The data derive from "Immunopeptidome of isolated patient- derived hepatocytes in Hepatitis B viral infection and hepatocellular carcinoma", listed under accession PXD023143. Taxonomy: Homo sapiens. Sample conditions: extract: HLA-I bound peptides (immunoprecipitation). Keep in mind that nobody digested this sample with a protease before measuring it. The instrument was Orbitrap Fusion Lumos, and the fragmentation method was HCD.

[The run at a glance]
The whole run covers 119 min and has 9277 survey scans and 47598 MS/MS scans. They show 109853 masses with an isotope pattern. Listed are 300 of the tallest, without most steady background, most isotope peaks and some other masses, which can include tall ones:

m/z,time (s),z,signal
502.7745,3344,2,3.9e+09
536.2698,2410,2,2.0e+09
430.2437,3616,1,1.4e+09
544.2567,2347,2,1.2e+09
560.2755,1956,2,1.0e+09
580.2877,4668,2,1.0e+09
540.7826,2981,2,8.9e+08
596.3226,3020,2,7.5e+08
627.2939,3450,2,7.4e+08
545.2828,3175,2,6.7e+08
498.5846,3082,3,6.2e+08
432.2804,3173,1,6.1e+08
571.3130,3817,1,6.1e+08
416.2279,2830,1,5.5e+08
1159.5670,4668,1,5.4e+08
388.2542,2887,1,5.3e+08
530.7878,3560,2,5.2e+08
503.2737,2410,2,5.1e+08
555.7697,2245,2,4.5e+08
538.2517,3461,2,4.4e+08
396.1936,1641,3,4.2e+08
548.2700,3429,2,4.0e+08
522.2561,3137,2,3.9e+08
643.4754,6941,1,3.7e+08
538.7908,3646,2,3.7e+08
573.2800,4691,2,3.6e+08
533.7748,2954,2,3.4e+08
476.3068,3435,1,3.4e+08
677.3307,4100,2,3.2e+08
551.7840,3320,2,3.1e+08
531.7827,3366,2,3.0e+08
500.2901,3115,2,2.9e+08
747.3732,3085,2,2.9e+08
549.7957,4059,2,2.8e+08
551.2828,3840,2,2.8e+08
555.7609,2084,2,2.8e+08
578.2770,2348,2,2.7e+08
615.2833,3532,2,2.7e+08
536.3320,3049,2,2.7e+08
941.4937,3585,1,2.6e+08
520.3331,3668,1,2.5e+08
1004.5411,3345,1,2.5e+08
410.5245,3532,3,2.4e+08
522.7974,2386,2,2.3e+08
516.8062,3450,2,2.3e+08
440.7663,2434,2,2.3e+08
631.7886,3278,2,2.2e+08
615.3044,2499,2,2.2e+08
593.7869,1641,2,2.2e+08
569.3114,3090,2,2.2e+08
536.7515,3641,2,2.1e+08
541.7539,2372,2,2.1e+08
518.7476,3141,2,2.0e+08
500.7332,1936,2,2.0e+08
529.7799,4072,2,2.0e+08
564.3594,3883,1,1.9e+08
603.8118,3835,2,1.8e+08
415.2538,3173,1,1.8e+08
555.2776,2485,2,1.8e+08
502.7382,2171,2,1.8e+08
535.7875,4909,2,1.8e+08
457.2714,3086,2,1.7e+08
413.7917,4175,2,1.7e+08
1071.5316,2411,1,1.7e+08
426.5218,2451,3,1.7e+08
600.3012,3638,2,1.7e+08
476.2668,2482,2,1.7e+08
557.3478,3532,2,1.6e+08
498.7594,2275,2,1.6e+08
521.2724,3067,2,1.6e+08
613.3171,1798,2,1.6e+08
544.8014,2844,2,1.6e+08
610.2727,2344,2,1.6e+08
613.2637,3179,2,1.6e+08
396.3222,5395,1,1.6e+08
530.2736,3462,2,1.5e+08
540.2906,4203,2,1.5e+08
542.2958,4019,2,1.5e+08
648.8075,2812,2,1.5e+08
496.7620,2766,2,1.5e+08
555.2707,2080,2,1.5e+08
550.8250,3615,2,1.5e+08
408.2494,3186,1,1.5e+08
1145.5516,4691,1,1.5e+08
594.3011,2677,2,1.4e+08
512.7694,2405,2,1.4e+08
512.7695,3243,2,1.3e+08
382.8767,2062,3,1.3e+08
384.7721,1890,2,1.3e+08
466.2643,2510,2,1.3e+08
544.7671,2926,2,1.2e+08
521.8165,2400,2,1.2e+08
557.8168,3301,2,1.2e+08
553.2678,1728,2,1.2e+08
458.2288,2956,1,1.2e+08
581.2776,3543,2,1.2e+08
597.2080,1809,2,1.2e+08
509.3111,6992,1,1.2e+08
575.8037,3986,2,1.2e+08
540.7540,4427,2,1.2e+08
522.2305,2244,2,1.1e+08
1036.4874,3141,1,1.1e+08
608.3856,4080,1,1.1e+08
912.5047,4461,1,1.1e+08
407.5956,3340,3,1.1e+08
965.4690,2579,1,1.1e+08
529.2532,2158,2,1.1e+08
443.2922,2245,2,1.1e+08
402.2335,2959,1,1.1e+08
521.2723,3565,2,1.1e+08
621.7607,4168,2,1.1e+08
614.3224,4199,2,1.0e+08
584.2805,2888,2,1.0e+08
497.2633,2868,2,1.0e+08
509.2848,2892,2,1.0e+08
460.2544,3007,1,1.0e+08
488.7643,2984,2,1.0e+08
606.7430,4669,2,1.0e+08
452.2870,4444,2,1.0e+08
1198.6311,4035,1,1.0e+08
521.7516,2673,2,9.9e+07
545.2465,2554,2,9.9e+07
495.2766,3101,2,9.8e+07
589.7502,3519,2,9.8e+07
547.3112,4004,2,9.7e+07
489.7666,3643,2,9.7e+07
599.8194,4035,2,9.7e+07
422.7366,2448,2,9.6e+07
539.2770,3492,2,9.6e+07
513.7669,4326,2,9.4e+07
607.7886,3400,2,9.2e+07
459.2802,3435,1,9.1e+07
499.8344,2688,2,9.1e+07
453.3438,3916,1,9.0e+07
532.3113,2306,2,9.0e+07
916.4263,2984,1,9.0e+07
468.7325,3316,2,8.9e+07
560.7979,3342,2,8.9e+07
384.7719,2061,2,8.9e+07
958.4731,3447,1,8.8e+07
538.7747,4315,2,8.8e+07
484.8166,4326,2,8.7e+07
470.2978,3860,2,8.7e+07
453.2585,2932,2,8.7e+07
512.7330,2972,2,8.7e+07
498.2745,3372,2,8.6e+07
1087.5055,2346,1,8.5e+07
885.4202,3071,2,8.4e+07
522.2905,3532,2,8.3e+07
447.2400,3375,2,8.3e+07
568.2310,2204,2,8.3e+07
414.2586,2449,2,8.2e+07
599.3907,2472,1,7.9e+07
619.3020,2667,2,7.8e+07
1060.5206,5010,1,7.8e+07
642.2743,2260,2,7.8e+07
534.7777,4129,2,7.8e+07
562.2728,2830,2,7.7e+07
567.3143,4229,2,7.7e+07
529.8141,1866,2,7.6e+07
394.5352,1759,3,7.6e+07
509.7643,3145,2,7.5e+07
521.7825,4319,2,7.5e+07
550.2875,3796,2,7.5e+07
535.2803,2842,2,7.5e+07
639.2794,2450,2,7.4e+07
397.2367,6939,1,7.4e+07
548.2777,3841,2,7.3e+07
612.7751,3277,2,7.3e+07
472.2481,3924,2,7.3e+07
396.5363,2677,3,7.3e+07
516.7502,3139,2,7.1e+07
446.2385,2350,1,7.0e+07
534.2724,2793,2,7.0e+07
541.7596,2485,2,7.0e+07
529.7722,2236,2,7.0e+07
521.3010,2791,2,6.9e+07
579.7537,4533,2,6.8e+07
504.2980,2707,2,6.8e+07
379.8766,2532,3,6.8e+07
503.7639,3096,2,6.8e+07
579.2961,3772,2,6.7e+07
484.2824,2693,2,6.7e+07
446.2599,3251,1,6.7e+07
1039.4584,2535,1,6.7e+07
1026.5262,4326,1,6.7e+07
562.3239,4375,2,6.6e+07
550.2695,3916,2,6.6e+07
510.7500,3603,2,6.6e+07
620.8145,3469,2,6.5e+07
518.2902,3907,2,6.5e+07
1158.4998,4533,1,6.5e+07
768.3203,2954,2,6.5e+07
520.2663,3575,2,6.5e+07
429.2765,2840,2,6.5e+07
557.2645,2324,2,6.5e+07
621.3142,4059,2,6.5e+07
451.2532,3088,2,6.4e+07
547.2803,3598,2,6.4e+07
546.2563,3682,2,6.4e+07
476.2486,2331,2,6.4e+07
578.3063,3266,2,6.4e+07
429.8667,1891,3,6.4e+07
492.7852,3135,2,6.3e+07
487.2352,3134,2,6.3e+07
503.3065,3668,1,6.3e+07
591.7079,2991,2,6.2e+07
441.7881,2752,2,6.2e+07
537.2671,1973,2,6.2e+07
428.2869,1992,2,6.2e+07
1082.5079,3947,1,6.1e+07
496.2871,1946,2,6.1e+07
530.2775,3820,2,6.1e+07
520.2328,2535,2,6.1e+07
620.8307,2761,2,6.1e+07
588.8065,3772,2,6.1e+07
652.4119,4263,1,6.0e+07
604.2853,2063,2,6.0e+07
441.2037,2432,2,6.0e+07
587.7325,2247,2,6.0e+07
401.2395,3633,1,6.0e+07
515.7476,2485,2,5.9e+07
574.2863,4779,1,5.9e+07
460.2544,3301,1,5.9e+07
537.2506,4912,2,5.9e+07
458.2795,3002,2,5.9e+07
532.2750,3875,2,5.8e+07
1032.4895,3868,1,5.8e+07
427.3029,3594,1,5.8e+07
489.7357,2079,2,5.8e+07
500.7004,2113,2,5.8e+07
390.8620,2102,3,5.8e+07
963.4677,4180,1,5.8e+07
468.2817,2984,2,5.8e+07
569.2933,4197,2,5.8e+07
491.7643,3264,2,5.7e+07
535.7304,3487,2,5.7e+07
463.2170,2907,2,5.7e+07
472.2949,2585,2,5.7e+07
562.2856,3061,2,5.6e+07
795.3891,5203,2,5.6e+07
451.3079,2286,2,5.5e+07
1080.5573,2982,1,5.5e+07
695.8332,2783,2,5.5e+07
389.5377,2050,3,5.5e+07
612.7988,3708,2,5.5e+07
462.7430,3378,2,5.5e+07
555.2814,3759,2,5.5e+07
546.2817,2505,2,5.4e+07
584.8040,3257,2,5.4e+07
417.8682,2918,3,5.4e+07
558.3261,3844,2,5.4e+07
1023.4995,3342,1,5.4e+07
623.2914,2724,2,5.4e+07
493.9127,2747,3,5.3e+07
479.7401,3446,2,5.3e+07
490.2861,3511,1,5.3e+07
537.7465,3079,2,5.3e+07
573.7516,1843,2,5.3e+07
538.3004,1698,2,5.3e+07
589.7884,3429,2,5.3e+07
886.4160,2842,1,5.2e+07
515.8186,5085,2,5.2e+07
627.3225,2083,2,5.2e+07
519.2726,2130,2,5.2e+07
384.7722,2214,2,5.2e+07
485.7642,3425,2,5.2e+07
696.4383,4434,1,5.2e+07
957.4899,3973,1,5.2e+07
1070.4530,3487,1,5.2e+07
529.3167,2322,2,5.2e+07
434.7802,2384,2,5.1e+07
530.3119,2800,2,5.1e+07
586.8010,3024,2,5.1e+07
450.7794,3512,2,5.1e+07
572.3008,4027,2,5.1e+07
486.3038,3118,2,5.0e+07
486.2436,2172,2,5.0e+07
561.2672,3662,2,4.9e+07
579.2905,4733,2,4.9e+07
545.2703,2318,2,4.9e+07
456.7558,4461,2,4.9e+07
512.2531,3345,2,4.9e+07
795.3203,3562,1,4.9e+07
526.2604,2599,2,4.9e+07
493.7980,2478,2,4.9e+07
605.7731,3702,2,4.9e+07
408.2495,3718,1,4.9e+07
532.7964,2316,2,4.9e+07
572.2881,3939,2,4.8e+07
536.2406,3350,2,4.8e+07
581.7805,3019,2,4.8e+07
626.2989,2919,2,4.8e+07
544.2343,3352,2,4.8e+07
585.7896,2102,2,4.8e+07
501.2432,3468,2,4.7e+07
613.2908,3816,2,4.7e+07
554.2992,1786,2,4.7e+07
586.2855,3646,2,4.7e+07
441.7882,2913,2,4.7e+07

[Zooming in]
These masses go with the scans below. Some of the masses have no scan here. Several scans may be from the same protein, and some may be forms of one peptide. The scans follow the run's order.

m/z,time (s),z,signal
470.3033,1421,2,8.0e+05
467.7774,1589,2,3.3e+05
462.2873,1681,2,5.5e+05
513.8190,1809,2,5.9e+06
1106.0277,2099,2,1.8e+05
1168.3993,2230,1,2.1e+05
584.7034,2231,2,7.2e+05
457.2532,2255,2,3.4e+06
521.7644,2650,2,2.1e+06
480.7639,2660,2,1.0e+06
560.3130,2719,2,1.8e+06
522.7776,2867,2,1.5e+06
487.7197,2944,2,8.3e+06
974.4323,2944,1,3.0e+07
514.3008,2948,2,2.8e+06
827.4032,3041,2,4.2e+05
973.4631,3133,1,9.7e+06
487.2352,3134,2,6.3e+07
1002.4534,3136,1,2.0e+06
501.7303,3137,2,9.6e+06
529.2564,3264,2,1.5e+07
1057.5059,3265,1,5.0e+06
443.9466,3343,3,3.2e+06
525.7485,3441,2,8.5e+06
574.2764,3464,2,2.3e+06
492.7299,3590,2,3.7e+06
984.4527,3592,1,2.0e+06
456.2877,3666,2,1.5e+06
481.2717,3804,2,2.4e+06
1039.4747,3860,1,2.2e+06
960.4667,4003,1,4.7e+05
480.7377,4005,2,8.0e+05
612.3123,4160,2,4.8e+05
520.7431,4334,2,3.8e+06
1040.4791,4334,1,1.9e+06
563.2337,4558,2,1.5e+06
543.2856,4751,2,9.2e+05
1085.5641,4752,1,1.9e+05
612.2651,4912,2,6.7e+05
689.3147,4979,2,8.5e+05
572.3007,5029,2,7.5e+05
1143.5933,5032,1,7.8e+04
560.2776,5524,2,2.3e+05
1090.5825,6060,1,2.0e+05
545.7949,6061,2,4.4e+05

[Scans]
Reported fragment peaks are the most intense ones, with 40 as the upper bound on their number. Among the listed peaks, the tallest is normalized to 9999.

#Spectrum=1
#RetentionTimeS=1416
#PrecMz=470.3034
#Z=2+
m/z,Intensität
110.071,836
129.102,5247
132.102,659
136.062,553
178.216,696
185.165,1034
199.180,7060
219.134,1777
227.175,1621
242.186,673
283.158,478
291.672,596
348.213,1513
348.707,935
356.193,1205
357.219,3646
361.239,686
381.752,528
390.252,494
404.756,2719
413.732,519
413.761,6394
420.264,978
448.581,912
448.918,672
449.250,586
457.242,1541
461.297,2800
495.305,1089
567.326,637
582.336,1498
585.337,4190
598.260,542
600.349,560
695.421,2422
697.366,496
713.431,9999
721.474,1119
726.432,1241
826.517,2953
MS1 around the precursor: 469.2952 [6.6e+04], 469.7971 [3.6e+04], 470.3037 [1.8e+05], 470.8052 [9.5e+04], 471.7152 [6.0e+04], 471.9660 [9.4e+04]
Peak labels: 132.102 is y(1) +L, 219.134 is y(2) +S, 356.193 is y(3) +H, 457.242 is y(4) +T, 585.337 is y(5) +K, 713.431 is y(6) +K, 357.219 is y(6)++, 826.517 is y(7) +L, 413.761 is y(7)++, 227.175 is b(2) +LL, 242.186 is b(4)++ +KK, 721.474 is b(6) +TH, 361.239 is b(6)++, 404.756 is b(7)++ +S, 567.326 is y(5)-H2O, 695.421 is y(6)-H2O, 348.213 is y(6)-H2O++, 348.707 is y(6)-NH3++, 199.180 is a(2), 461.297 is parent-H2O++, 495.305 is int KKTH, 110.071 is H immonium
Candidate peptides:
1. LLKKTHSL, secure

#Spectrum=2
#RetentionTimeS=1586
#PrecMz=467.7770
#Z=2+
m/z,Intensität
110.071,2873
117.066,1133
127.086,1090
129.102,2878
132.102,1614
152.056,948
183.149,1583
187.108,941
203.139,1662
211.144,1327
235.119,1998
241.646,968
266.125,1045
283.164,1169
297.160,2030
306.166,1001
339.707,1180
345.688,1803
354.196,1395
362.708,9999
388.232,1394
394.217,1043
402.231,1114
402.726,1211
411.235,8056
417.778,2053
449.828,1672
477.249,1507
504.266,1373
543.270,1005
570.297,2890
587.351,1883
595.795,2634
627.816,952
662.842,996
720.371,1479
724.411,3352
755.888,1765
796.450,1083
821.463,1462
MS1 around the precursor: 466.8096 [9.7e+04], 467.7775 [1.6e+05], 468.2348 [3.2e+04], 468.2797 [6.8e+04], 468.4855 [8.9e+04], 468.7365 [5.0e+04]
Peak labels: 132.102 is y(1) +L, 203.139 is y(2) +A, 587.351 is y(5) +QKQ, 724.411 is y(6) +H, 362.708 is y(6)++, 821.463 is y(7) +P, 411.235 is y(7)++, 211.144 is b(2) +LP, 402.231 is b(7)++, 354.196 is y(6)-NH3++, 402.726 is y(7)-NH3++, 183.149 is a(2), 235.119 is int PH, 266.125 is int HQ, 394.217 is int HQK, 110.071 is H immonium
Candidate peptides:
1. LPHQKQAL, secure

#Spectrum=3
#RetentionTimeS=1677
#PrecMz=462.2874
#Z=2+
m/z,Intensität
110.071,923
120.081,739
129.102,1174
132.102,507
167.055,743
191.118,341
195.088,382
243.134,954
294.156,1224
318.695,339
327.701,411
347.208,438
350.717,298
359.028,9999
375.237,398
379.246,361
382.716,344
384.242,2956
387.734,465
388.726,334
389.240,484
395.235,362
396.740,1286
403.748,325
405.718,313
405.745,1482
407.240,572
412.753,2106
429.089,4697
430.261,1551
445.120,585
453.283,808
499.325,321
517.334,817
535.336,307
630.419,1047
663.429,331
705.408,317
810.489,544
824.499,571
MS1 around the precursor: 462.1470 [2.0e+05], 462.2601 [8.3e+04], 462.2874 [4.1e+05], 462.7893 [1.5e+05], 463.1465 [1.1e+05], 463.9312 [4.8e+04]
Peak labels: 132.102 is y(1) +L, 389.240 is y(3) +KE, 517.334 is y(4) +K, 630.419 is y(5) +L, 384.242 is y(6)++ +H, 824.499 is y(7) +G, 412.753 is y(7)++, 294.156 is b(3) +VGH, 407.240 is b(4) +L, 535.336 is b(5) +K, 663.429 is b(6) +K, 396.740 is b(7)++ +E, 243.134 is y(2)-H2O, 499.325 is y(4)-H2O, 375.237 is y(6)-H2O++, 403.748 is y(7)-H2O++, 387.734 is b(7)-H2O++, 129.102 is a(2), 379.246 is a(4), 453.283 is parent-H2O++, 195.088 is int GH, 110.071 is H immonium
Candidate peptides:
1. VGHLKKEL, secure

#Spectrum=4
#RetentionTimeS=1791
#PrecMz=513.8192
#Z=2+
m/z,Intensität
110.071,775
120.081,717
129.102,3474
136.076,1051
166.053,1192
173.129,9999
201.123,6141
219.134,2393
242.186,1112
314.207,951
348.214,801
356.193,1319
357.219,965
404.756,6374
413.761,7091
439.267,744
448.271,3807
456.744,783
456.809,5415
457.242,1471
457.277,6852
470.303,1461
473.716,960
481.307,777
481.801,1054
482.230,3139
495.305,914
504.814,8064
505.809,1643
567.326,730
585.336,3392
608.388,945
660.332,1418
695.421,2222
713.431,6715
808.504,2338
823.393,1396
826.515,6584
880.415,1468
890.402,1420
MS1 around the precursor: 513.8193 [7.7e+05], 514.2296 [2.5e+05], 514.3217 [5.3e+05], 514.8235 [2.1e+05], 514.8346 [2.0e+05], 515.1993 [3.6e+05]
Relative to scan 1, the neutral mass is about 87.03 Da heavier. Shared peaks include scan 1's y(2), y(3), y(4), y(5), y(6), y(6)++, y(7) and y(7)++. Shifted by that mass, divided by the ion's charge: that scan's b(2) to 314.207 (b(3) here), b(6) to 808.504 (b(7) here), b(6)++ to 404.756 (b(7)++ here), b(7)++ to 448.271 (b(8)++ here).
Peak labels: 219.134 is y(2) +SL, 356.193 is y(3) +H, 457.242 is y(4) +T, 585.336 is y(5) +K, 713.431 is y(6) +K, 357.219 is y(6)++, 826.515 is y(7) +L, 413.761 is y(7)++, 470.303 is y(8)++ +L, 201.123 is b(2) +SL, 314.207 is b(3) +L, 808.504 is b(7), 404.756 is b(7)++, 448.271 is b(8)++ +S, 567.326 is y(5)-H2O, 695.421 is y(6)-H2O, 348.214 is y(6)-H2O++, 439.267 is b(8)-H2O++, 173.129 is a(2), 504.814 is parent-H2O++, 242.186 is int LK, 495.305 is int KKTH, 110.071 is H immonium
Candidate peptides:
1. SLLKKTHSL, secure

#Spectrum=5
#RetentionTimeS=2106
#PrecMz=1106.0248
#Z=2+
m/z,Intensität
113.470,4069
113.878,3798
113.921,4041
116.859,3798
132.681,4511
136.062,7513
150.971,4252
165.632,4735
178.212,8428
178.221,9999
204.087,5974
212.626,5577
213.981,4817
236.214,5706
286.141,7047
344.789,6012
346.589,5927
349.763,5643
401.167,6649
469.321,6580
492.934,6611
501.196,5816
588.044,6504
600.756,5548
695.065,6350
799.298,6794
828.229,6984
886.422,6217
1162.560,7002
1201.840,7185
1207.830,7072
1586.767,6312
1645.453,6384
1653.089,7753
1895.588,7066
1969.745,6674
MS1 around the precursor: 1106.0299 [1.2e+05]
Peak labels: -
Candidate peptides: no confident match

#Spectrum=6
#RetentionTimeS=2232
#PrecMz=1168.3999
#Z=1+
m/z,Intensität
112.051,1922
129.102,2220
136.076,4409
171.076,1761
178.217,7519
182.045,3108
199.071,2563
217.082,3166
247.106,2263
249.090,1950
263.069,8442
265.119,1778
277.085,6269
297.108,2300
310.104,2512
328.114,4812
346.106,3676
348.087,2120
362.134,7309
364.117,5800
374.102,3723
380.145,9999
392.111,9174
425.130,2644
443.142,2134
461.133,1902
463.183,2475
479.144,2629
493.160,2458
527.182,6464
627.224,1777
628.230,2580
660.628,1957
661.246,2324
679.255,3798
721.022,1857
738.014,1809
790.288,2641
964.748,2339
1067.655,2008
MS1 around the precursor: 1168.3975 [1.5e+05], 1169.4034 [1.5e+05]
Peak labels: 297.108 is y(2) +DY, 265.119 is b(2) +YT, 380.145 is b(3) +D, 527.182 is b(4) +M(ox), 463.183 is b(4)-CH4SO, 679.255 is b(6)-CH4SO, 136.076 is Y immonium
Candidate peptides:
1. YTDM(ox)ESEDY, secure

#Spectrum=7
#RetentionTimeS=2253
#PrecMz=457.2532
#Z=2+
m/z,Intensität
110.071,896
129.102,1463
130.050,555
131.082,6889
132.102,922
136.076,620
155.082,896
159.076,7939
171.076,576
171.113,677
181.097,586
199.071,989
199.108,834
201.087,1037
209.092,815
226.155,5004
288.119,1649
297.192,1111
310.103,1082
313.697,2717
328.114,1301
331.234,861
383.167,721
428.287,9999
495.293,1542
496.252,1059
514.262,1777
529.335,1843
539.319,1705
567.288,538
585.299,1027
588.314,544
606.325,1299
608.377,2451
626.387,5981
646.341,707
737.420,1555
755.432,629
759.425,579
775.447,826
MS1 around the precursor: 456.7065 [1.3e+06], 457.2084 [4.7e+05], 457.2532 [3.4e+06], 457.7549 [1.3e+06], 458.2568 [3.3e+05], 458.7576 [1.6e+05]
Peak labels: 132.102 is y(1) +L, 331.234 is y(3) +KA, 428.287 is y(4) +P, 529.335 is y(5) +T, 626.387 is y(6) +P, 313.697 is y(6)++, 755.432 is y(7) +E, 159.076 is b(2) +SA, 288.119 is b(3) +E, 608.377 is y(6)-H2O, 737.420 is y(7)-H2O, 131.082 is a(2), 171.113 is int PT-CO, 181.097 is int PT-H2O, 199.108 is int PT, 201.087 is int AE, 226.155 is int PK, 297.192 is int PKA, 495.293 is int PTPKA
Candidate peptides:
1. SAEPTPKAL, secure

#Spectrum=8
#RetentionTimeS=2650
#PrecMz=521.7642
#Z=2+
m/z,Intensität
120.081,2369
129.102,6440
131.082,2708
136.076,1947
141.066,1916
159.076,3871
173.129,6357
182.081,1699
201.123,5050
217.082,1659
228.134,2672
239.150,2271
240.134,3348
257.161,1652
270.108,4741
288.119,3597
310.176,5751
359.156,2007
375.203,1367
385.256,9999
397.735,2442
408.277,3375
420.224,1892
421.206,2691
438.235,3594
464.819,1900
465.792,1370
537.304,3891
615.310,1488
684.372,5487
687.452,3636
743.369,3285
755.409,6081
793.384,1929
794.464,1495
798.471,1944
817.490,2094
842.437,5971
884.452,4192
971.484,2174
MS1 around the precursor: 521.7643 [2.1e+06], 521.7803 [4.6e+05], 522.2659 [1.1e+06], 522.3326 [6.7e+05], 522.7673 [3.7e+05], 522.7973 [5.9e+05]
Peak labels: 182.081 is y(1) +Y, 310.176 is y(2) +K, 438.235 is y(3) +Q, 537.304 is y(4) +V, 684.372 is y(5) +F, 755.409 is y(6) +A, 884.452 is y(7) +E, 971.484 is y(8) +S, 159.076 is b(2) +AS, 288.119 is b(3) +E, 359.156 is b(4) +A, 420.224 is y(3)-H2O, 421.206 is y(3)-NH3, 141.066 is b(2)-H2O, 270.108 is b(3)-H2O, 131.082 is a(2), 217.082 is int SE, 228.134 is int VQ, 257.161 is int QK, 375.203 is int FVQ, 120.081 is F immonium, 136.076 is Y immonium
Candidate peptides:
1. ASEAFVQKY, secure

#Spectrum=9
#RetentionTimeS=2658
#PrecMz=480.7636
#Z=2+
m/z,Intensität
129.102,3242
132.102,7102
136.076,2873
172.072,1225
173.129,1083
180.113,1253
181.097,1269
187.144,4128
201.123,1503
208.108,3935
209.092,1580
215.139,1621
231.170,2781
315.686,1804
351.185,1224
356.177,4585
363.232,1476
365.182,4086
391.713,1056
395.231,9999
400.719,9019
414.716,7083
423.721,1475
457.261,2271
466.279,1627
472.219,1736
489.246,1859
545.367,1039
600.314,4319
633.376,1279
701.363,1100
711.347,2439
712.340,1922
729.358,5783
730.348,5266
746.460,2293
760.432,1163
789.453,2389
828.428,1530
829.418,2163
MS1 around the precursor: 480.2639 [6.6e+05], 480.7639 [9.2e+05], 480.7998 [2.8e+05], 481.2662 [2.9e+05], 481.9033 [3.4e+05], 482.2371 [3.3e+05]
Peak labels: 132.102 is y(1) +L, 231.170 is y(2) +V, 545.367 is y(5) +VKS, 789.453 is y(7) +PM(ox), 395.231 is y(7)++, 172.072 is b(2) +GN, 730.348 is b(7), 829.418 is b(8) +V, 215.139 is y(4)-NH3++, 363.232 is y(7)-CH4SO++, 712.340 is b(7)-H2O
Candidate peptides:
1. GNPM(ox)VKSVL, favoured

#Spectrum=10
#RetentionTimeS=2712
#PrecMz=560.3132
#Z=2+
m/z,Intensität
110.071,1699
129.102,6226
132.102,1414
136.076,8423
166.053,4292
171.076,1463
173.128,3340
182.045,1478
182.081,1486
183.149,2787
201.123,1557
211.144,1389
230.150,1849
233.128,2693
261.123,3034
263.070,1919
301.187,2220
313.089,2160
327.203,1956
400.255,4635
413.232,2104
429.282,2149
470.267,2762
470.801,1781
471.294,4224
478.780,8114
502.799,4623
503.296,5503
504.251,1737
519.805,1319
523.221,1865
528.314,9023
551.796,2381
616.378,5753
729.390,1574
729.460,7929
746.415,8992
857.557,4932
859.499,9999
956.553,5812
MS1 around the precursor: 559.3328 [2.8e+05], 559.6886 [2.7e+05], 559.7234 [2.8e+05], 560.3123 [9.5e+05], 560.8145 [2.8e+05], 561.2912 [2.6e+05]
Peak labels: 132.102 is y(1) +L, 503.296 is y(4) +RQS, 616.378 is y(5) +L, 729.460 is y(6) +L, 857.557 is y(7) +K, 429.282 is y(7)++, 502.799 is y(8)++ +M(ox), 263.070 is b(2) +DM(ox), 504.251 is b(4) +KL, 201.123 is y(2)-H2O, 470.801 is y(8)-CH4SO++, 528.314 is parent-CH4SO++, 551.796 is parent-NH3++
Candidate peptides:
1. DM(ox)KLLRQSL, secure

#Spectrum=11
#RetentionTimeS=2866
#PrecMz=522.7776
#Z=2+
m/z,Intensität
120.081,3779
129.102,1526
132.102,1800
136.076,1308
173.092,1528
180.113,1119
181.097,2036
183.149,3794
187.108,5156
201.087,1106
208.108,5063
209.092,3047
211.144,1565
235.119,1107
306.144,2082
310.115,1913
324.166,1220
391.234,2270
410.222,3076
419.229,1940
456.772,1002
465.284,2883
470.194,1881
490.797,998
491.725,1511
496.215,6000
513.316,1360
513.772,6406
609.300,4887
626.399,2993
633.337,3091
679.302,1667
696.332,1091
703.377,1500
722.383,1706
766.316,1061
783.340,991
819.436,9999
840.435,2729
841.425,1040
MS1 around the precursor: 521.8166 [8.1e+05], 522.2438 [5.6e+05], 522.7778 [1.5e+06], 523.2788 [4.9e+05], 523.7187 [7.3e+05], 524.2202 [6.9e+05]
Peak labels: 187.108 is y(2) +PA, 324.166 is y(3) +H, 496.215 is y(5) +GD, 609.300 is y(6) +L, 722.383 is y(7) +L, 819.436 is y(8) +P, 410.222 is y(8)++, 208.108 is b(2)-H2O, 209.092 is b(2)-NH3, 306.144 is b(3)-NH3, 419.229 is b(4)-NH3, 703.377 is b(7)-H2O, 840.435 is b(8)-H2O, 841.425 is b(8)-NH3, 513.772 is parent-H2O++, 183.149 is int PL-CO, 211.144 is int PL, 235.119 is int HP, 310.115 is int GDH, 633.337 is int PLLGDH
Candidate peptides:
1. QPPLLGDHPA, secure

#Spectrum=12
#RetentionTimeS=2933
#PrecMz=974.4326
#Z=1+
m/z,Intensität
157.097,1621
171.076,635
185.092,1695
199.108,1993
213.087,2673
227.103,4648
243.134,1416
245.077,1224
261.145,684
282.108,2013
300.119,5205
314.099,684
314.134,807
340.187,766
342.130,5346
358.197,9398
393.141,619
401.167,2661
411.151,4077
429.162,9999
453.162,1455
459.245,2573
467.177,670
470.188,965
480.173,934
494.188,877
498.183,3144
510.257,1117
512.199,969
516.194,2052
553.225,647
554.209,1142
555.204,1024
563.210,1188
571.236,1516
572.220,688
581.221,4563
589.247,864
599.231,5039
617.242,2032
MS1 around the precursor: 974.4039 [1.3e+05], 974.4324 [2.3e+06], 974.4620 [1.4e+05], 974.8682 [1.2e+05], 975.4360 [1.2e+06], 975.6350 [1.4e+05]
Peak labels: 261.145 is y(2) +EL, 358.197 is y(3) +P, 459.245 is y(4) +T, 185.092 is b(2) +SP, 300.119 is b(3) +D, 429.162 is b(4) +E, 516.194 is b(5) +S, 617.242 is b(6) +T, 243.134 is y(2)-H2O, 340.187 is y(3)-H2O, 411.151 is b(4)-H2O, 498.183 is b(5)-H2O, 599.231 is b(6)-H2O, 157.097 is a(2), 401.167 is a(4), 589.247 is a(6), 199.108 is int TP, 213.087 is int PD, 227.103 is int PE, 245.077 is int DE, 342.130 is int PDE
Candidate peptides:
1. SPDESTPEL, secure

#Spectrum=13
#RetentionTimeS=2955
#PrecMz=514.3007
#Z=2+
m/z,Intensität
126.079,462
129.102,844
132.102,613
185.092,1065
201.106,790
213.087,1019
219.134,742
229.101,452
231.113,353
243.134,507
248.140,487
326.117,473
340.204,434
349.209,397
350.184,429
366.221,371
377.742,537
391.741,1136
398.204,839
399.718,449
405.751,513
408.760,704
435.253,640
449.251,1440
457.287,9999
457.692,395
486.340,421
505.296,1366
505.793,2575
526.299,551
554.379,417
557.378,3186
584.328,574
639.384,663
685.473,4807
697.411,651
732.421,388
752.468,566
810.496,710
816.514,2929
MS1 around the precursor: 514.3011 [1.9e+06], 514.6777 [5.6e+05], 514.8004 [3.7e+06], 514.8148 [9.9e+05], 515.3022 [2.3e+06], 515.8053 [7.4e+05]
Peak labels: 132.102 is y(1) +L, 398.204 is y(3) +HE, 526.299 is y(4) +K, 639.384 is y(5) +I, 752.468 is y(6) +I, 243.134 is y(2)-H2O, 248.140 is a(2), 505.296 is parent-H2O++, 505.793 is parent-NH3++
Candidate peptides:
1. QFIIKHEL, secure
Likely also present: DPMKARVVL (2+), giving 213.087 is b(2), 486.340 is y(4), 557.378 is y(5), 685.473 is y(6), 816.514 is y(7)

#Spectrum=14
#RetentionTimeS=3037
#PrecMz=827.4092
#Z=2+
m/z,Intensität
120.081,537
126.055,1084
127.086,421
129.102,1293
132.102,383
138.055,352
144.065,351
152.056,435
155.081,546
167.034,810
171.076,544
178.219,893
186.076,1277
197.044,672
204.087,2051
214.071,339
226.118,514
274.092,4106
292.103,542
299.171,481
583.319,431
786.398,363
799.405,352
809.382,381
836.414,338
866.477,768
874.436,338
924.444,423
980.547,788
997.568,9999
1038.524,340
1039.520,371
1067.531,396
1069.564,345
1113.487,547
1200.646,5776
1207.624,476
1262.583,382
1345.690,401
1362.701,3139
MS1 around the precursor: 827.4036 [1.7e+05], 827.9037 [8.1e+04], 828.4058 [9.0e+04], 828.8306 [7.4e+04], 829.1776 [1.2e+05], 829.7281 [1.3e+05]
Peak labels: -
Candidate peptides: unidentified

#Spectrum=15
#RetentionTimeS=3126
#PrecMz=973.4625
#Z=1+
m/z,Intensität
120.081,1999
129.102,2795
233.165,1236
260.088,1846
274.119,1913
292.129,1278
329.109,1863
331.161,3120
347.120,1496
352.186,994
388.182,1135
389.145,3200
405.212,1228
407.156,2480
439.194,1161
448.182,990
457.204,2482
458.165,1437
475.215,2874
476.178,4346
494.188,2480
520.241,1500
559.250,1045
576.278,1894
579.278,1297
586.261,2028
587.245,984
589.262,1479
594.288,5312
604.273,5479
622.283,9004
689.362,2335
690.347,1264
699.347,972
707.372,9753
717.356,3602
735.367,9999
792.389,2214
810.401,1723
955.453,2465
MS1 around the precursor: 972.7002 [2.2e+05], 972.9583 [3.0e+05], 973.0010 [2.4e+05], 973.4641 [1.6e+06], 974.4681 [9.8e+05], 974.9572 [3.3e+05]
Peak labels: 352.186 is y(3) +IGY, 331.161 is b(3) +KSD, 388.182 is b(4) +G, 475.215 is b(5) +S, 622.283 is b(6) +F, 735.367 is b(7) +I, 792.389 is b(8) +G, 457.204 is b(5)-H2O, 604.273 is b(6)-H2O, 717.356 is b(7)-H2O, 594.288 is a(6), 707.372 is a(7), 955.453 is parent-H2O, 260.088 is int SDG, 274.119 is int GSF-H2O, 292.129 is int GSF, 347.120 is int SDGS, 405.212 is int GSFI, 407.156 is int DGSF, 120.081 is F immonium
Candidate peptides:
1. KSDGSFIGY, secure

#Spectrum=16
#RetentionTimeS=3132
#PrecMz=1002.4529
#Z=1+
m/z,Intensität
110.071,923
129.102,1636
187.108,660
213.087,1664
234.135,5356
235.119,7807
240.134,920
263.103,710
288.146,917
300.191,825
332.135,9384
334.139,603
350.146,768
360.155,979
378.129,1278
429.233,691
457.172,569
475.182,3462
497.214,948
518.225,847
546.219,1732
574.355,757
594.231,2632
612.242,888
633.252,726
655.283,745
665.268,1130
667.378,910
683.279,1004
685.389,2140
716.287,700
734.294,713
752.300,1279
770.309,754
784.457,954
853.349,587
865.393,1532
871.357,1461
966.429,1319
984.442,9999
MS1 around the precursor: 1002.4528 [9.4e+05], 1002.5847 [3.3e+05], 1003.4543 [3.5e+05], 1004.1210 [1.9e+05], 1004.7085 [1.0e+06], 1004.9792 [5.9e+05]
Peak labels: 865.393 is y(8), 235.119 is b(2) +HP, 350.146 is b(3) +D, 497.214 is b(4) +F, 612.242 is b(5) +D, 683.279 is b(6) +A, 770.309 is b(7) +S, 871.357 is b(8) +T, 594.231 is b(5)-H2O, 665.268 is b(6)-H2O, 752.300 is b(7)-H2O, 853.349 is b(8)-H2O, 655.283 is a(6), 984.442 is parent-H2O, 213.087 is int PD, 263.103 is int DF, 334.139 is int FDA, 360.155 is int PDF, 378.129 is int DFD, 475.182 is int PDFD, 546.219 is int PDFDA, 633.252 is int PDFDAS, 110.071 is H immonium
Candidate peptides:
1. HPDFDASTL, secure

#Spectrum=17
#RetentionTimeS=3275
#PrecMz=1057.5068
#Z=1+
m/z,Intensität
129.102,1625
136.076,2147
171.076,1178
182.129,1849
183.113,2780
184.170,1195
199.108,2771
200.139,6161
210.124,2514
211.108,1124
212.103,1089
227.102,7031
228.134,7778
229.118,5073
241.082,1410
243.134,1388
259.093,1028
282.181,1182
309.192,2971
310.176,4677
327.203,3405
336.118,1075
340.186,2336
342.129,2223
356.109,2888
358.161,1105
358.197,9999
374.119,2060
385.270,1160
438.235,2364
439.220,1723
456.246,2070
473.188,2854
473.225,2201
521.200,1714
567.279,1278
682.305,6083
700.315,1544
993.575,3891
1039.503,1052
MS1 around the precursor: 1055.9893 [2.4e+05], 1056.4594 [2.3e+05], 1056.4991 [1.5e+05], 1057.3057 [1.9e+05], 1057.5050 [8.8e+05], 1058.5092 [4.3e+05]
Peak labels: 358.197 is y(3) +PEL, 473.225 is y(4) +D, 228.134 is b(2) +QV, 327.203 is b(3) +V, 456.246 is b(4) +E, 700.315 is b(6) +ED, 243.134 is y(2)-H2O, 340.186 is y(3)-H2O, 438.235 is b(4)-H2O, 439.220 is b(4)-NH3, 567.279 is b(5)-H2O, 682.305 is b(6)-H2O, 200.139 is a(2), 1039.503 is parent-H2O, 199.108 is int PE-CO, 211.108 is int VE-H2O, 227.102 is int PE, 229.118 is int VE, 241.082 is int EE-H2O, 259.093 is int EE, 342.129 is int EDP, 356.109 is int EED-H2O, 358.161 is int VEE, 374.119 is int EED, 473.188 is int VEED
Candidate peptides:
1. QVVEEDPEL, secure

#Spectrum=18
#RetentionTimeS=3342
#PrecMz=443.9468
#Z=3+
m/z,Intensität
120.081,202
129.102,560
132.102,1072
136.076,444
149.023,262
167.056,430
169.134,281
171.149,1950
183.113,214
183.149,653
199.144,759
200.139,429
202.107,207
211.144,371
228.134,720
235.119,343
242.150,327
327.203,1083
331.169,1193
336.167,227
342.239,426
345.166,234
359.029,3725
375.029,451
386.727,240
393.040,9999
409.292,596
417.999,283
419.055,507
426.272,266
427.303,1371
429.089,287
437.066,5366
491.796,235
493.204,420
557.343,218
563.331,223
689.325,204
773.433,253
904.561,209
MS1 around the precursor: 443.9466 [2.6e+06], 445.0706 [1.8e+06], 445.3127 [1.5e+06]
Peak labels: 132.102 is y(1) +I, 342.239 is y(3) +PL, 904.561 is y(8), 199.144 is b(2) +VV, 327.203 is b(3) +Q, 426.272 is b(4) +V, 557.343 is y(10)-H2O++, 171.149 is a(2)
Candidate peptides:
1. VVQVVKPHTPLI, probable

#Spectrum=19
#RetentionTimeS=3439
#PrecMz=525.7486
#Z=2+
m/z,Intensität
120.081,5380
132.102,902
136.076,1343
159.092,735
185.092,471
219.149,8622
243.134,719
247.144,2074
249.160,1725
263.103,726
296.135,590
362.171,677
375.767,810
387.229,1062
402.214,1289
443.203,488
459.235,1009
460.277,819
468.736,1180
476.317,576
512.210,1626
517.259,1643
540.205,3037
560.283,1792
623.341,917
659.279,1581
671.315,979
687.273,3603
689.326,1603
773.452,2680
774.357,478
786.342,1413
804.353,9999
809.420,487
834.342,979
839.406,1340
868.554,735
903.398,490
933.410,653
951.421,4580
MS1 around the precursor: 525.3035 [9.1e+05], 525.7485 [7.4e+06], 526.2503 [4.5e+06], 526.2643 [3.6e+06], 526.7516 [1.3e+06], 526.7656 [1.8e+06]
Peak labels: 402.214 is y(3) +HFV, 459.235 is y(4) +G, 560.283 is y(5) +T, 689.326 is y(6) +E, 804.353 is y(7) +D, 951.421 is y(8) +F, 247.144 is b(2) +VF, 362.171 is b(3) +D, 786.342 is b(7), 933.410 is b(8) +F, 671.315 is y(6)-H2O, 219.149 is a(2), 263.103 is int FD, 296.135 is int TGH, 443.203 is int TGHF, 120.081 is F immonium
Candidate peptides:
1. VFDETGHFV, secure

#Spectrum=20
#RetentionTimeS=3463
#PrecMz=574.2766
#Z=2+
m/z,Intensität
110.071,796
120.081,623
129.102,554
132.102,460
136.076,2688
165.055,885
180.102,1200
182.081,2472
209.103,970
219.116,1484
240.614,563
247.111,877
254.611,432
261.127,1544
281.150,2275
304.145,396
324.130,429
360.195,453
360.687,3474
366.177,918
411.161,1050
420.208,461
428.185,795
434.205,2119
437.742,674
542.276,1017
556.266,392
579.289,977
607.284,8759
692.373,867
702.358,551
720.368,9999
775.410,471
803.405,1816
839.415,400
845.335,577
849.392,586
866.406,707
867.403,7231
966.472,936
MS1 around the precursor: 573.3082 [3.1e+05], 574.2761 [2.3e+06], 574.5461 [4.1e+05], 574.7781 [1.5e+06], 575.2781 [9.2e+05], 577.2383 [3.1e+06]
Peak labels: 182.081 is y(1) +Y, 281.150 is y(2) +V, 428.185 is y(3) +M(ox), 209.103 is b(2) +HA, 324.130 is b(3) +D, 411.161 is b(4) +S, 254.611 is b(5)++ +P, 607.284 is b(6) +V, 304.145 is b(6)++, 720.368 is b(7) +L, 360.687 is b(7)++, 867.403 is b(8) +M(ox), 434.205 is b(8)++, 966.472 is b(9) +V, 702.358 is b(7)-H2O, 803.405 is b(8)-CH4SO, 849.392 is b(8)-H2O, 579.289 is a(6), 692.373 is a(7), 542.276 is parent-CH4SO++, 219.116 is int M(ox)V-CO, 247.111 is int M(ox)V, 261.127 is int LM(ox), 360.195 is int VLM(ox), 110.071 is H immonium, 136.076 is Y immonium
Candidate peptides:
1. HADSPVLM(ox)VY, secure

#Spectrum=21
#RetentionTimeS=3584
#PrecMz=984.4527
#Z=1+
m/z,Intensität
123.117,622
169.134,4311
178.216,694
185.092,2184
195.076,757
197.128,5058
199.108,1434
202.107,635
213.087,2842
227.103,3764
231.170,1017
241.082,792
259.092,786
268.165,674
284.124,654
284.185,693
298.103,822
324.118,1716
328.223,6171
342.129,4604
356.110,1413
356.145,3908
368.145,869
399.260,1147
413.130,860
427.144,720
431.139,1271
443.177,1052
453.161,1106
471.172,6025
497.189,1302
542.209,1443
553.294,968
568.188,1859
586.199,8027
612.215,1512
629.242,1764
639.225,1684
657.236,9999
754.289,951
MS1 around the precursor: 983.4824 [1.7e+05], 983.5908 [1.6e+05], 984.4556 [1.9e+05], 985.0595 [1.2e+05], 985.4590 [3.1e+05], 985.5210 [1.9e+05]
Peak labels: 231.170 is y(2) +VL, 328.223 is y(3) +P, 399.260 is y(4) +A, 213.087 is b(2) +DP, 342.129 is b(3) +E, 471.172 is b(4) +E, 586.199 is b(5) +D, 657.236 is b(6) +A, 754.289 is b(7) +P, 453.161 is b(4)-H2O, 568.188 is b(5)-H2O, 639.225 is b(6)-H2O, 185.092 is a(2), 443.177 is a(4), 629.242 is a(6), 169.134 is int PV-CO, 197.128 is int PV, 199.108 is int PE-CO, 227.103 is int PE, 241.082 is int EE-H2O, 259.092 is int EE, 268.165 is int APV, 284.124 is int DAP, 356.145 is int PEE, 542.209 is int PEEDA
Candidate peptides:
1. DPEEDAPVL, secure

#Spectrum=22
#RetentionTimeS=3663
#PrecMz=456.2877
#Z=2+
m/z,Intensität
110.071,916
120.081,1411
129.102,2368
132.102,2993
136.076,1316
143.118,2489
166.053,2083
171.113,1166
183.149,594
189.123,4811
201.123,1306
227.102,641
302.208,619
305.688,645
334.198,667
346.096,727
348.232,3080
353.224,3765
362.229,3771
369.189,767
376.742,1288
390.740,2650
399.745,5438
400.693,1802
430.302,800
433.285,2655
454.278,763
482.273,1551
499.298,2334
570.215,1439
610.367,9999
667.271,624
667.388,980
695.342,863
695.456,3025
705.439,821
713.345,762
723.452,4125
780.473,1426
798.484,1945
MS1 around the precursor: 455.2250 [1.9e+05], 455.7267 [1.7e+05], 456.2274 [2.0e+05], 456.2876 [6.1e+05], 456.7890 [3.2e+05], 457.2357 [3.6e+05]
Peak labels: 132.102 is y(1) +L, 189.123 is y(2) +G, 302.208 is y(3) +I, 430.302 is y(4) +K, 369.189 is b(3) +(pyro)-QTR, 482.273 is b(4) +I, 610.367 is b(5) +K, 305.688 is b(5)++, 723.452 is b(6) +I, 362.229 is b(6)++, 780.473 is b(7) +G, 390.740 is b(7)++, 171.113 is y(2)-H2O, 705.439 is b(6)-H2O, 353.224 is b(6)-H2O++, 454.278 is a(4), 695.456 is a(6)
Candidate peptides:
1. (pyro)-QTRIKIGL, secure

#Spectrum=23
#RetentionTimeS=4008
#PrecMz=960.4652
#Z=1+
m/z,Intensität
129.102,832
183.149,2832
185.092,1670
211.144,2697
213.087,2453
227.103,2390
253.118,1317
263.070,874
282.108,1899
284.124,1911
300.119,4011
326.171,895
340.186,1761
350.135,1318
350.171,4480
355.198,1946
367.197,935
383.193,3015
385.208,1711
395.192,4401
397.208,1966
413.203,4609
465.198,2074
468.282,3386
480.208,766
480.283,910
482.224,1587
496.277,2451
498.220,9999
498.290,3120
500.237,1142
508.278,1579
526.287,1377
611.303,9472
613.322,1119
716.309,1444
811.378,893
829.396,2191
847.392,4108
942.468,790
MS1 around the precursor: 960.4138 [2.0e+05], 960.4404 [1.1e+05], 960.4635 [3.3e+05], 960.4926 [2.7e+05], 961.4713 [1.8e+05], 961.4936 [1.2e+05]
Peak labels: 253.118 is y(2) +SF, 350.171 is y(3) +P, 465.198 is y(4) +D, 211.144 is b(2) +LP, 340.186 is b(3) +E, 397.208 is b(4) +G, 496.277 is b(5) +V, 611.303 is b(6) +D, 183.149 is a(2), 468.282 is a(5), 282.108 is int DPS-H2O, 284.124 is int PEG, 300.119 is int DPS, 383.193 is int PEGV, 498.220 is int PEGVD
Candidate peptides:
1. LPEGVDPSF, secure

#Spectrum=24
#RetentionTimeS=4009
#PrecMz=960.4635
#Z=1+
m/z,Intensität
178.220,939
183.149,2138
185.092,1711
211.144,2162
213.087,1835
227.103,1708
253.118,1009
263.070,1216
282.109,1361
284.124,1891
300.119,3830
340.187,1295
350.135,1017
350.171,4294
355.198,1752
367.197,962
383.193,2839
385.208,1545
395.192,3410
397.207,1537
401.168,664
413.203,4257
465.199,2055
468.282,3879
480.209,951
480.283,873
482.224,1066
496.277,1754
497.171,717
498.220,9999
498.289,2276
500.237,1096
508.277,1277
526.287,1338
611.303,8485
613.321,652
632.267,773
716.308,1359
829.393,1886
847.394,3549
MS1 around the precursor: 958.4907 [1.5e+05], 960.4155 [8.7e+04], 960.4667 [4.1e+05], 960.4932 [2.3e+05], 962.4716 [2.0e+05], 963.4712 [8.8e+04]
The same precursor as scan 23 and at about the same time. The peaks in common include scan 23's b(2), b(3), b(4), b(5), b(6), y(2), y(3) and y(4).
Peak labels: 253.118 is y(2) +SF, 350.171 is y(3) +P, 465.199 is y(4) +D, 211.144 is b(2) +LP, 340.187 is b(3) +E, 397.207 is b(4) +G, 496.277 is b(5) +V, 611.303 is b(6) +D, 183.149 is a(2), 468.282 is a(5), 282.109 is int DPS-H2O, 284.124 is int PEG, 300.119 is int DPS, 383.193 is int PEGV, 401.168 is int EGVD, 498.220 is int PEGVD
Candidate peptides:
1. LPEGVDPSF, secure

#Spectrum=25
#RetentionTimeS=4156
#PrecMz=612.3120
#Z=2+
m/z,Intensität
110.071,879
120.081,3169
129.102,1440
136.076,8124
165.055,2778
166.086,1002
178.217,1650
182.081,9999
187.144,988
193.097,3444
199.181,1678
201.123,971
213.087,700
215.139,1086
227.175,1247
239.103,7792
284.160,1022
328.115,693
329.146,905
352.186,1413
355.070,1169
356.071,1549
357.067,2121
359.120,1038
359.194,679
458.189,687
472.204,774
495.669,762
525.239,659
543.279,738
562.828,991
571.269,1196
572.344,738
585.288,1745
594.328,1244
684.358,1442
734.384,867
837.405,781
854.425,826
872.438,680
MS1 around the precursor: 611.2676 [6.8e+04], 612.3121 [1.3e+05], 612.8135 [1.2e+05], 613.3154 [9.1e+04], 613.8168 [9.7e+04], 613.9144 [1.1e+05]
Peak labels: 182.081 is y(1) +Y, 239.103 is y(2) +G, 352.186 is y(3) +L, 227.175 is b(2) +LL, 585.288 is b(5) +END, 684.358 is b(6) +V, 872.438 is b(8) +ST, 854.425 is b(8)-H2O, 199.181 is a(2), 187.144 is int TL-CO, 215.139 is int TL, 329.146 is int NDV, 359.120 is int END, 359.194 is int STLG, 458.189 is int ENDV, 472.204 is int LEND, 136.076 is Y immonium
Candidate peptides:
1. LLENDVSTLGY, secure

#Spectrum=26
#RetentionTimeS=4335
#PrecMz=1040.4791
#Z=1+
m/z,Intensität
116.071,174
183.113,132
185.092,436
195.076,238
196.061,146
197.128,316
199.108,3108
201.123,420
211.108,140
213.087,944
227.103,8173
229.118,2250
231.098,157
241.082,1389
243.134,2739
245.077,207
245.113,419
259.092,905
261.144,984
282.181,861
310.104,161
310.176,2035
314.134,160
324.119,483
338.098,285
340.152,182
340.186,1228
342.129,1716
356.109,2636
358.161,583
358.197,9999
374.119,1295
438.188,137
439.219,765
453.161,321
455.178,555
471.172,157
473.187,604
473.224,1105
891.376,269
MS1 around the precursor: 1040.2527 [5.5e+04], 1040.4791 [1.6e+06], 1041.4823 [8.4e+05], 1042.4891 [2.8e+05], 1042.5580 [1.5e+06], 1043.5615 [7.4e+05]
Compared with scan 17, this peptide measures about 17.03 Da lighter. The peaks in common include scan 17's y(3) and y(4). Shifted by that mass: that scan's b(2) to 211.108, b(3) to 310.176, b(4) to 439.219.
Peak labels: 261.144 is y(2) +EL, 358.197 is y(3) +P, 473.224 is y(4) +D, 211.108 is b(2) +(pyro)-QV, 310.176 is b(3) +V, 439.219 is b(4) +E, 243.134 is y(2)-H2O, 340.186 is y(3)-H2O, 891.376 is b(8)-H2O, 183.113 is a(2), 282.181 is a(3), 324.119 is int EDP-H2O, 340.152 is int VEE-H2O, 342.129 is int EDP, 356.109 is int EED-H2O, 358.161 is int VEE, 374.119 is int EED, 471.172 is int EEDP, 473.187 is int VEED
Candidate peptides:
1. (pyro)-QVVEEDPEL, secure

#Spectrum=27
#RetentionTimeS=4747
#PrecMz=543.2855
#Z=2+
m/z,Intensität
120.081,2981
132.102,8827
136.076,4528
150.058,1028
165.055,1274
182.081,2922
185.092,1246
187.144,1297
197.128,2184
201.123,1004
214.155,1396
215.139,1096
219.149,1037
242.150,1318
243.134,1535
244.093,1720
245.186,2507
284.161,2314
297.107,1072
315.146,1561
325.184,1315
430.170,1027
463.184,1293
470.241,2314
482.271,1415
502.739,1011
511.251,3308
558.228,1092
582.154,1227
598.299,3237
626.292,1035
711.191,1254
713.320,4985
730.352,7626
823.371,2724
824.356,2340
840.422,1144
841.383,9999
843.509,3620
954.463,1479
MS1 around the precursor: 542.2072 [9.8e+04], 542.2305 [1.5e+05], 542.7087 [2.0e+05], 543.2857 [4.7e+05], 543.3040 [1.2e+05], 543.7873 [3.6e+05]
Peak labels: 132.102 is y(1) +L, 245.186 is y(2) +I, 185.092 is b(2) +SP, 284.161 is b(3) +V, 470.241 is b(4) +W, 598.299 is b(5) +Q, 713.320 is b(6) +D, 841.383 is b(7) +Q, 954.463 is b(8) +I, 823.371 is b(7)-H2O, 824.356 is b(7)-NH3, 197.128 is int PV, 214.155 is int QI-CO, 242.150 is int QI, 244.093 is int QD, 315.146 is int WQ, 430.170 is int WQD, 558.228 is int WQDQ, 626.292 is int PVWQD
Candidate peptides:
1. SPVWQDQIL, secure

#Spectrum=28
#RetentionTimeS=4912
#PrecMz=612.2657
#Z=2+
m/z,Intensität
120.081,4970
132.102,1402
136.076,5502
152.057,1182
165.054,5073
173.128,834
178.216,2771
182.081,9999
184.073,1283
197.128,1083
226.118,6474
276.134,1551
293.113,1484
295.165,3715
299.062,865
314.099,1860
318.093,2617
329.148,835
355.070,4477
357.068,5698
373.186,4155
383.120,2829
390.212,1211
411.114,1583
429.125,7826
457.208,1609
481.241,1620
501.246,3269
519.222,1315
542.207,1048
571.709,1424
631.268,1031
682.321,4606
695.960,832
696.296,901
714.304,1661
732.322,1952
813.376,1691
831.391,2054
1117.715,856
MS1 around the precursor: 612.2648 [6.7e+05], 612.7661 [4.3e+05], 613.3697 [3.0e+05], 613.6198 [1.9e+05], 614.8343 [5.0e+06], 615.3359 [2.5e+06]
Peak labels: 182.081 is y(1) +Y, 457.208 is y(3) +FQ, 682.321 is y(5) +PQ, 314.099 is b(3) +(pyro)-QSD, 429.125 is b(4) +D, 542.207 is b(5) +L, 293.113 is y(2)-NH3, 411.114 is b(4)-H2O, 318.093 is int SDD, 373.186 is int PQF, 501.246 is int PQFQ, 120.081 is F immonium, 136.076 is Y immonium
Candidate peptides:
1. (pyro)-QSDDLPQFQY, secure

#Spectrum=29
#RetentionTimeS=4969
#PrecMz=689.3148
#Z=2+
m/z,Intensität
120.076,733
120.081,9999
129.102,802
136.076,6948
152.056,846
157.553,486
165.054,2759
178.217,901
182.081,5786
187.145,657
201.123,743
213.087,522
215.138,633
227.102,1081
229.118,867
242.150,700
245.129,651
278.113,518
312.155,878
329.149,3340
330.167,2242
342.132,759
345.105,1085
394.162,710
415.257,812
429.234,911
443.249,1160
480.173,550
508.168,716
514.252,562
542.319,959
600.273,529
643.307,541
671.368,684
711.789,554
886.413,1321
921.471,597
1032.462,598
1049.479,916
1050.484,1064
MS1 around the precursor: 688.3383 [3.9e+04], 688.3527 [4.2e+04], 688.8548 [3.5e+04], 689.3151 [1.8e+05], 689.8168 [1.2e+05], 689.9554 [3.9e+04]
Peak labels: 182.081 is y(1) +Y, 329.149 is y(2) +F, 215.138 is b(2) +LT, 330.167 is b(3) +D, 443.249 is b(4) +L, 542.319 is b(5) +V, 886.413 is b(8) +DDN, 1049.479 is b(9) +Y, 312.155 is b(3)-H2O, 1032.462 is b(9)-NH3, 187.145 is a(2), 415.257 is a(4), 201.123 is int DL-CO, 229.118 is int DL, 278.113 is int NY, 345.105 is int DDN, 429.234 is int TDLV, 508.168 is int DDNY, 120.081 is F immonium, 136.076 is Y immonium, 1050.484 is b(9) 13C
Candidate peptides:
1. LTDLVDDNYFY, secure

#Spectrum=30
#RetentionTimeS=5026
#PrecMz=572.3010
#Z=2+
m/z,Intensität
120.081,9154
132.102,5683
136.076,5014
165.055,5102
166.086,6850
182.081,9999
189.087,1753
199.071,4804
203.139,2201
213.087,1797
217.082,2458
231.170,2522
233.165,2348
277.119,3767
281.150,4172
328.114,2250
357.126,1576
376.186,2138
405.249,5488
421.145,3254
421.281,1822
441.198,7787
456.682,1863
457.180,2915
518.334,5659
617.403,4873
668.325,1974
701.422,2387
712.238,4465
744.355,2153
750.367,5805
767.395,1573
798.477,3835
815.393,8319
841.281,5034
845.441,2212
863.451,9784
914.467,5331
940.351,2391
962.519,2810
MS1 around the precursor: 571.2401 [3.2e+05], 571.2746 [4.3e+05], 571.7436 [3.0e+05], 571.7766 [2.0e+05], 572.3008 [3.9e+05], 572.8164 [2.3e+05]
Peak labels: 182.081 is y(1) +Y, 281.150 is y(2) +V, 701.422 is y(6), 798.477 is y(7) +P, 217.082 is b(2) +DT, 750.367 is b(7), 863.451 is b(8) +L, 962.519 is b(9) +V, 199.071 is b(2)-H2O, 328.114 is b(3)-H2O, 845.441 is b(8)-H2O, 189.087 is a(2), 405.249 is int PPPL, 421.281 is int PPLL, 518.334 is int PPPLL, 617.403 is int PPPLLV, 136.076 is Y immonium
Candidate peptides:
1. DTEPPPLLVY, secure

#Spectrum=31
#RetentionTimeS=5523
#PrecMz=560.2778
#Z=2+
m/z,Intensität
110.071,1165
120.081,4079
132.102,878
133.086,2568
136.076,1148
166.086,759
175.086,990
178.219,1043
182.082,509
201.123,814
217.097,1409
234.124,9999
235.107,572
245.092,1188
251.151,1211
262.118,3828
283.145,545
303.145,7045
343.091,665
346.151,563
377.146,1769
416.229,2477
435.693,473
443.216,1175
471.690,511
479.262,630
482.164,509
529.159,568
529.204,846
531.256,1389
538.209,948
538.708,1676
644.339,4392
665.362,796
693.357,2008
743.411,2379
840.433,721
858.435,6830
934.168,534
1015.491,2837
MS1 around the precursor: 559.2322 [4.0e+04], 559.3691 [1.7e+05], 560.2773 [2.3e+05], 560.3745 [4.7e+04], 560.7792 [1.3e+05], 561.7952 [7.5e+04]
Peak labels: 166.086 is y(1) +F, 303.145 is y(2) +H, 416.229 is y(3) +L, 531.256 is y(4) +D, 644.339 is y(5) +L, 743.411 is y(6) +V, 858.435 is y(7) +D, 262.118 is b(2) +NF, 377.146 is b(3) +D, 245.092 is b(2)-NH3, 234.124 is a(2), 251.151 is int LH, 443.216 is int DVLD, 479.262 is int LDLH, 110.071 is H immonium, 120.081 is F immonium
Candidate peptides:
1. NFDVLDLHF, secure

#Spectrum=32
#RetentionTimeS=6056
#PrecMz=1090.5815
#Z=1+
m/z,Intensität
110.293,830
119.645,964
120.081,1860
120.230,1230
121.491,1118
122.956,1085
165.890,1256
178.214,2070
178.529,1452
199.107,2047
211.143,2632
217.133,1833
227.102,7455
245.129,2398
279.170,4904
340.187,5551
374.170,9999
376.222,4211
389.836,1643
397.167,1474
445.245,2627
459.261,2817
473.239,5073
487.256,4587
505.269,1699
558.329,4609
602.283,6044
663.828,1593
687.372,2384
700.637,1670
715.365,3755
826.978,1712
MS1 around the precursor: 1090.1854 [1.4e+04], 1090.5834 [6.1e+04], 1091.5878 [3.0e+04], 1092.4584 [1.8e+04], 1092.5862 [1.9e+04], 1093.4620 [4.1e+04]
Peak labels: 279.170 is y(2) +FL, 376.222 is y(3) +P, 505.269 is y(4) +E, 211.143 is b(2) +LP, 340.187 is b(3) +E, 487.256 is b(4) +F, 715.365 is b(6) +VE, 459.261 is a(4), 687.372 is a(6), 374.170 is int PEF, 473.239 is int PEFV, 602.283 is int PEFVE, 120.081 is F immonium
Candidate peptides:
1. LPEFVEPFL, secure

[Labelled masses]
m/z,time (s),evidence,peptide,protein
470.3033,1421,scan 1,LLKKTHSL,APOC4
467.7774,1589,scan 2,LPHQKQAL,HLTF
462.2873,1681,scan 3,VGHLKKEL,HLTF
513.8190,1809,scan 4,SLLKKTHSL,APOC4
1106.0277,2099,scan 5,unknown,-
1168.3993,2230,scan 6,YTDM(ox)ESEDY,HUWE1
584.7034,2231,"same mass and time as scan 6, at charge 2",YTDM(ox)ESEDY,HUWE1
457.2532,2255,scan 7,SAEPTPKAL,PRG4
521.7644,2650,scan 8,ASEAFVQKY,SCP2
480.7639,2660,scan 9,GNPM(ox)VKSVL (uncertain),"PRRC1, if the peptide is right"
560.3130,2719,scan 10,DM(ox)KLLRQSL,ANO10
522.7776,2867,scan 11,QPPLLGDHPA,HNRNPL
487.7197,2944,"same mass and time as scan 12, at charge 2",SPDESTPEL,PRG4
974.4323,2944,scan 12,SPDESTPEL,PRG4
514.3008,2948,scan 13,QFIIKHEL,ANO10
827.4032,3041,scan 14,unknown,-
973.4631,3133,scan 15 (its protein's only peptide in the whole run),KSDGSFIGY,AKT2 (rests on one peptide)
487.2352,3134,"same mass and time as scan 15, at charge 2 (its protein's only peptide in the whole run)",KSDGSFIGY,AKT2 (rests on one peptide)
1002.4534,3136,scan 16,HPDFDASTL,MSH6
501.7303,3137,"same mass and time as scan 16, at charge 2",HPDFDASTL,MSH6
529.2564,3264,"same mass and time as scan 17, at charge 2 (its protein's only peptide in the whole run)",QVVEEDPEL,ALOX5 (rests on one peptide)
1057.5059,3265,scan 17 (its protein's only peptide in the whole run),QVVEEDPEL,ALOX5 (rests on one peptide)
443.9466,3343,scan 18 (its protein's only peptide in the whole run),VVQVVKPHTPLI,KGD4 (rests on one peptide)
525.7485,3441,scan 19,VFDETGHFV,PPWD1
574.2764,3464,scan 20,HADSPVLM(ox)VY,HNRNPL
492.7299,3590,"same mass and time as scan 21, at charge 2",DPEEDAPVL,PRPF8
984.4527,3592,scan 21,DPEEDAPVL,PRPF8
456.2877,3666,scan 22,(pyro)-QTRIKIGL,PRPF8
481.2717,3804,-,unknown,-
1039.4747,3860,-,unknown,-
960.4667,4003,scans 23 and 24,LPEGVDPSF,HUWE1
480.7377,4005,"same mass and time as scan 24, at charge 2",LPEGVDPSF,HUWE1
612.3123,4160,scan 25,LLENDVSTLGY,HUWE1
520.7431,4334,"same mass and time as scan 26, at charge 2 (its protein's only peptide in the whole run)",(pyro)-QVVEEDPEL,ALOX5 (rests on one peptide)
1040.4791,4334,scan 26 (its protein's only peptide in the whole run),(pyro)-QVVEEDPEL,ALOX5 (rests on one peptide)
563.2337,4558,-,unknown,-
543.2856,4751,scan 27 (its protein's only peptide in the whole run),SPVWQDQIL,CHM (rests on one peptide)
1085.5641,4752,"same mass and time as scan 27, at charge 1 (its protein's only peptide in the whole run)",SPVWQDQIL,CHM (rests on one peptide)
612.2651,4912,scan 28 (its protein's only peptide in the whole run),(pyro)-QSDDLPQFQY,STON1 (rests on one peptide)
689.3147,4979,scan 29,LTDLVDDNYFY,PRPF8
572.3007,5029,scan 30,DTEPPPLLVY,PRPF8
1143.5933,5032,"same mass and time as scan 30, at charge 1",DTEPPPLLVY,PRPF8
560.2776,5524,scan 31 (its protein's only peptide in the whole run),NFDVLDLHF,PCED1B (rests on one peptide)
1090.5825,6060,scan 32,LPEFVEPFL,PRPF8
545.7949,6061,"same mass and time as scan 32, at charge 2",LPEFVEPFL,PRPF8

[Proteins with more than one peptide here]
- Scans 1 and 4: 2 peptides of Apolipoprotein C-IV (APOC4, P55056). These scans cover residues 107-115 of its 127 residues.
- Scans 2 and 3: 2 peptides of Helicase-like transcription factor (HLTF, Q14527). These scans cover residues 108-115 and 241-248 of its 1009 residues.
- Scans 6, 23, 24 and 25: 3 peptides of E3 ubiquitin-protein ligase HUWE1 (HUWE1, Q7Z6Z7). These scans cover residues 2964-2972, 4143-4151 and 4160-4170 of its 4374 residues.
- Scans 7 and 12: 2 peptides of Proteoglycan 4 (PRG4, Q92954). These scans cover residues 872-889 of its 1404 residues.
- Scans 10 and 13: 2 peptides of Anoctamin-10 (ANO10, Q9NW15). These scans cover residues 125-132 and 425-433 of its 660 residues.
- Scans 11 and 20: 2 peptides of Heterogeneous nuclear ribonucleoprotein L (HNRNPL, P14866). These scans cover residues 306-315 and 378-387 of its 589 residues.
- Scans 21, 22, 29, 30 and 32: 5 peptides of Pre-mRNA-processing-splicing factor 8 (PRPF8, Q6P2Q9). These scans cover residues 196-204, 246-256, 380-388, 944-953 and 1296-1303 of its 2335 residues.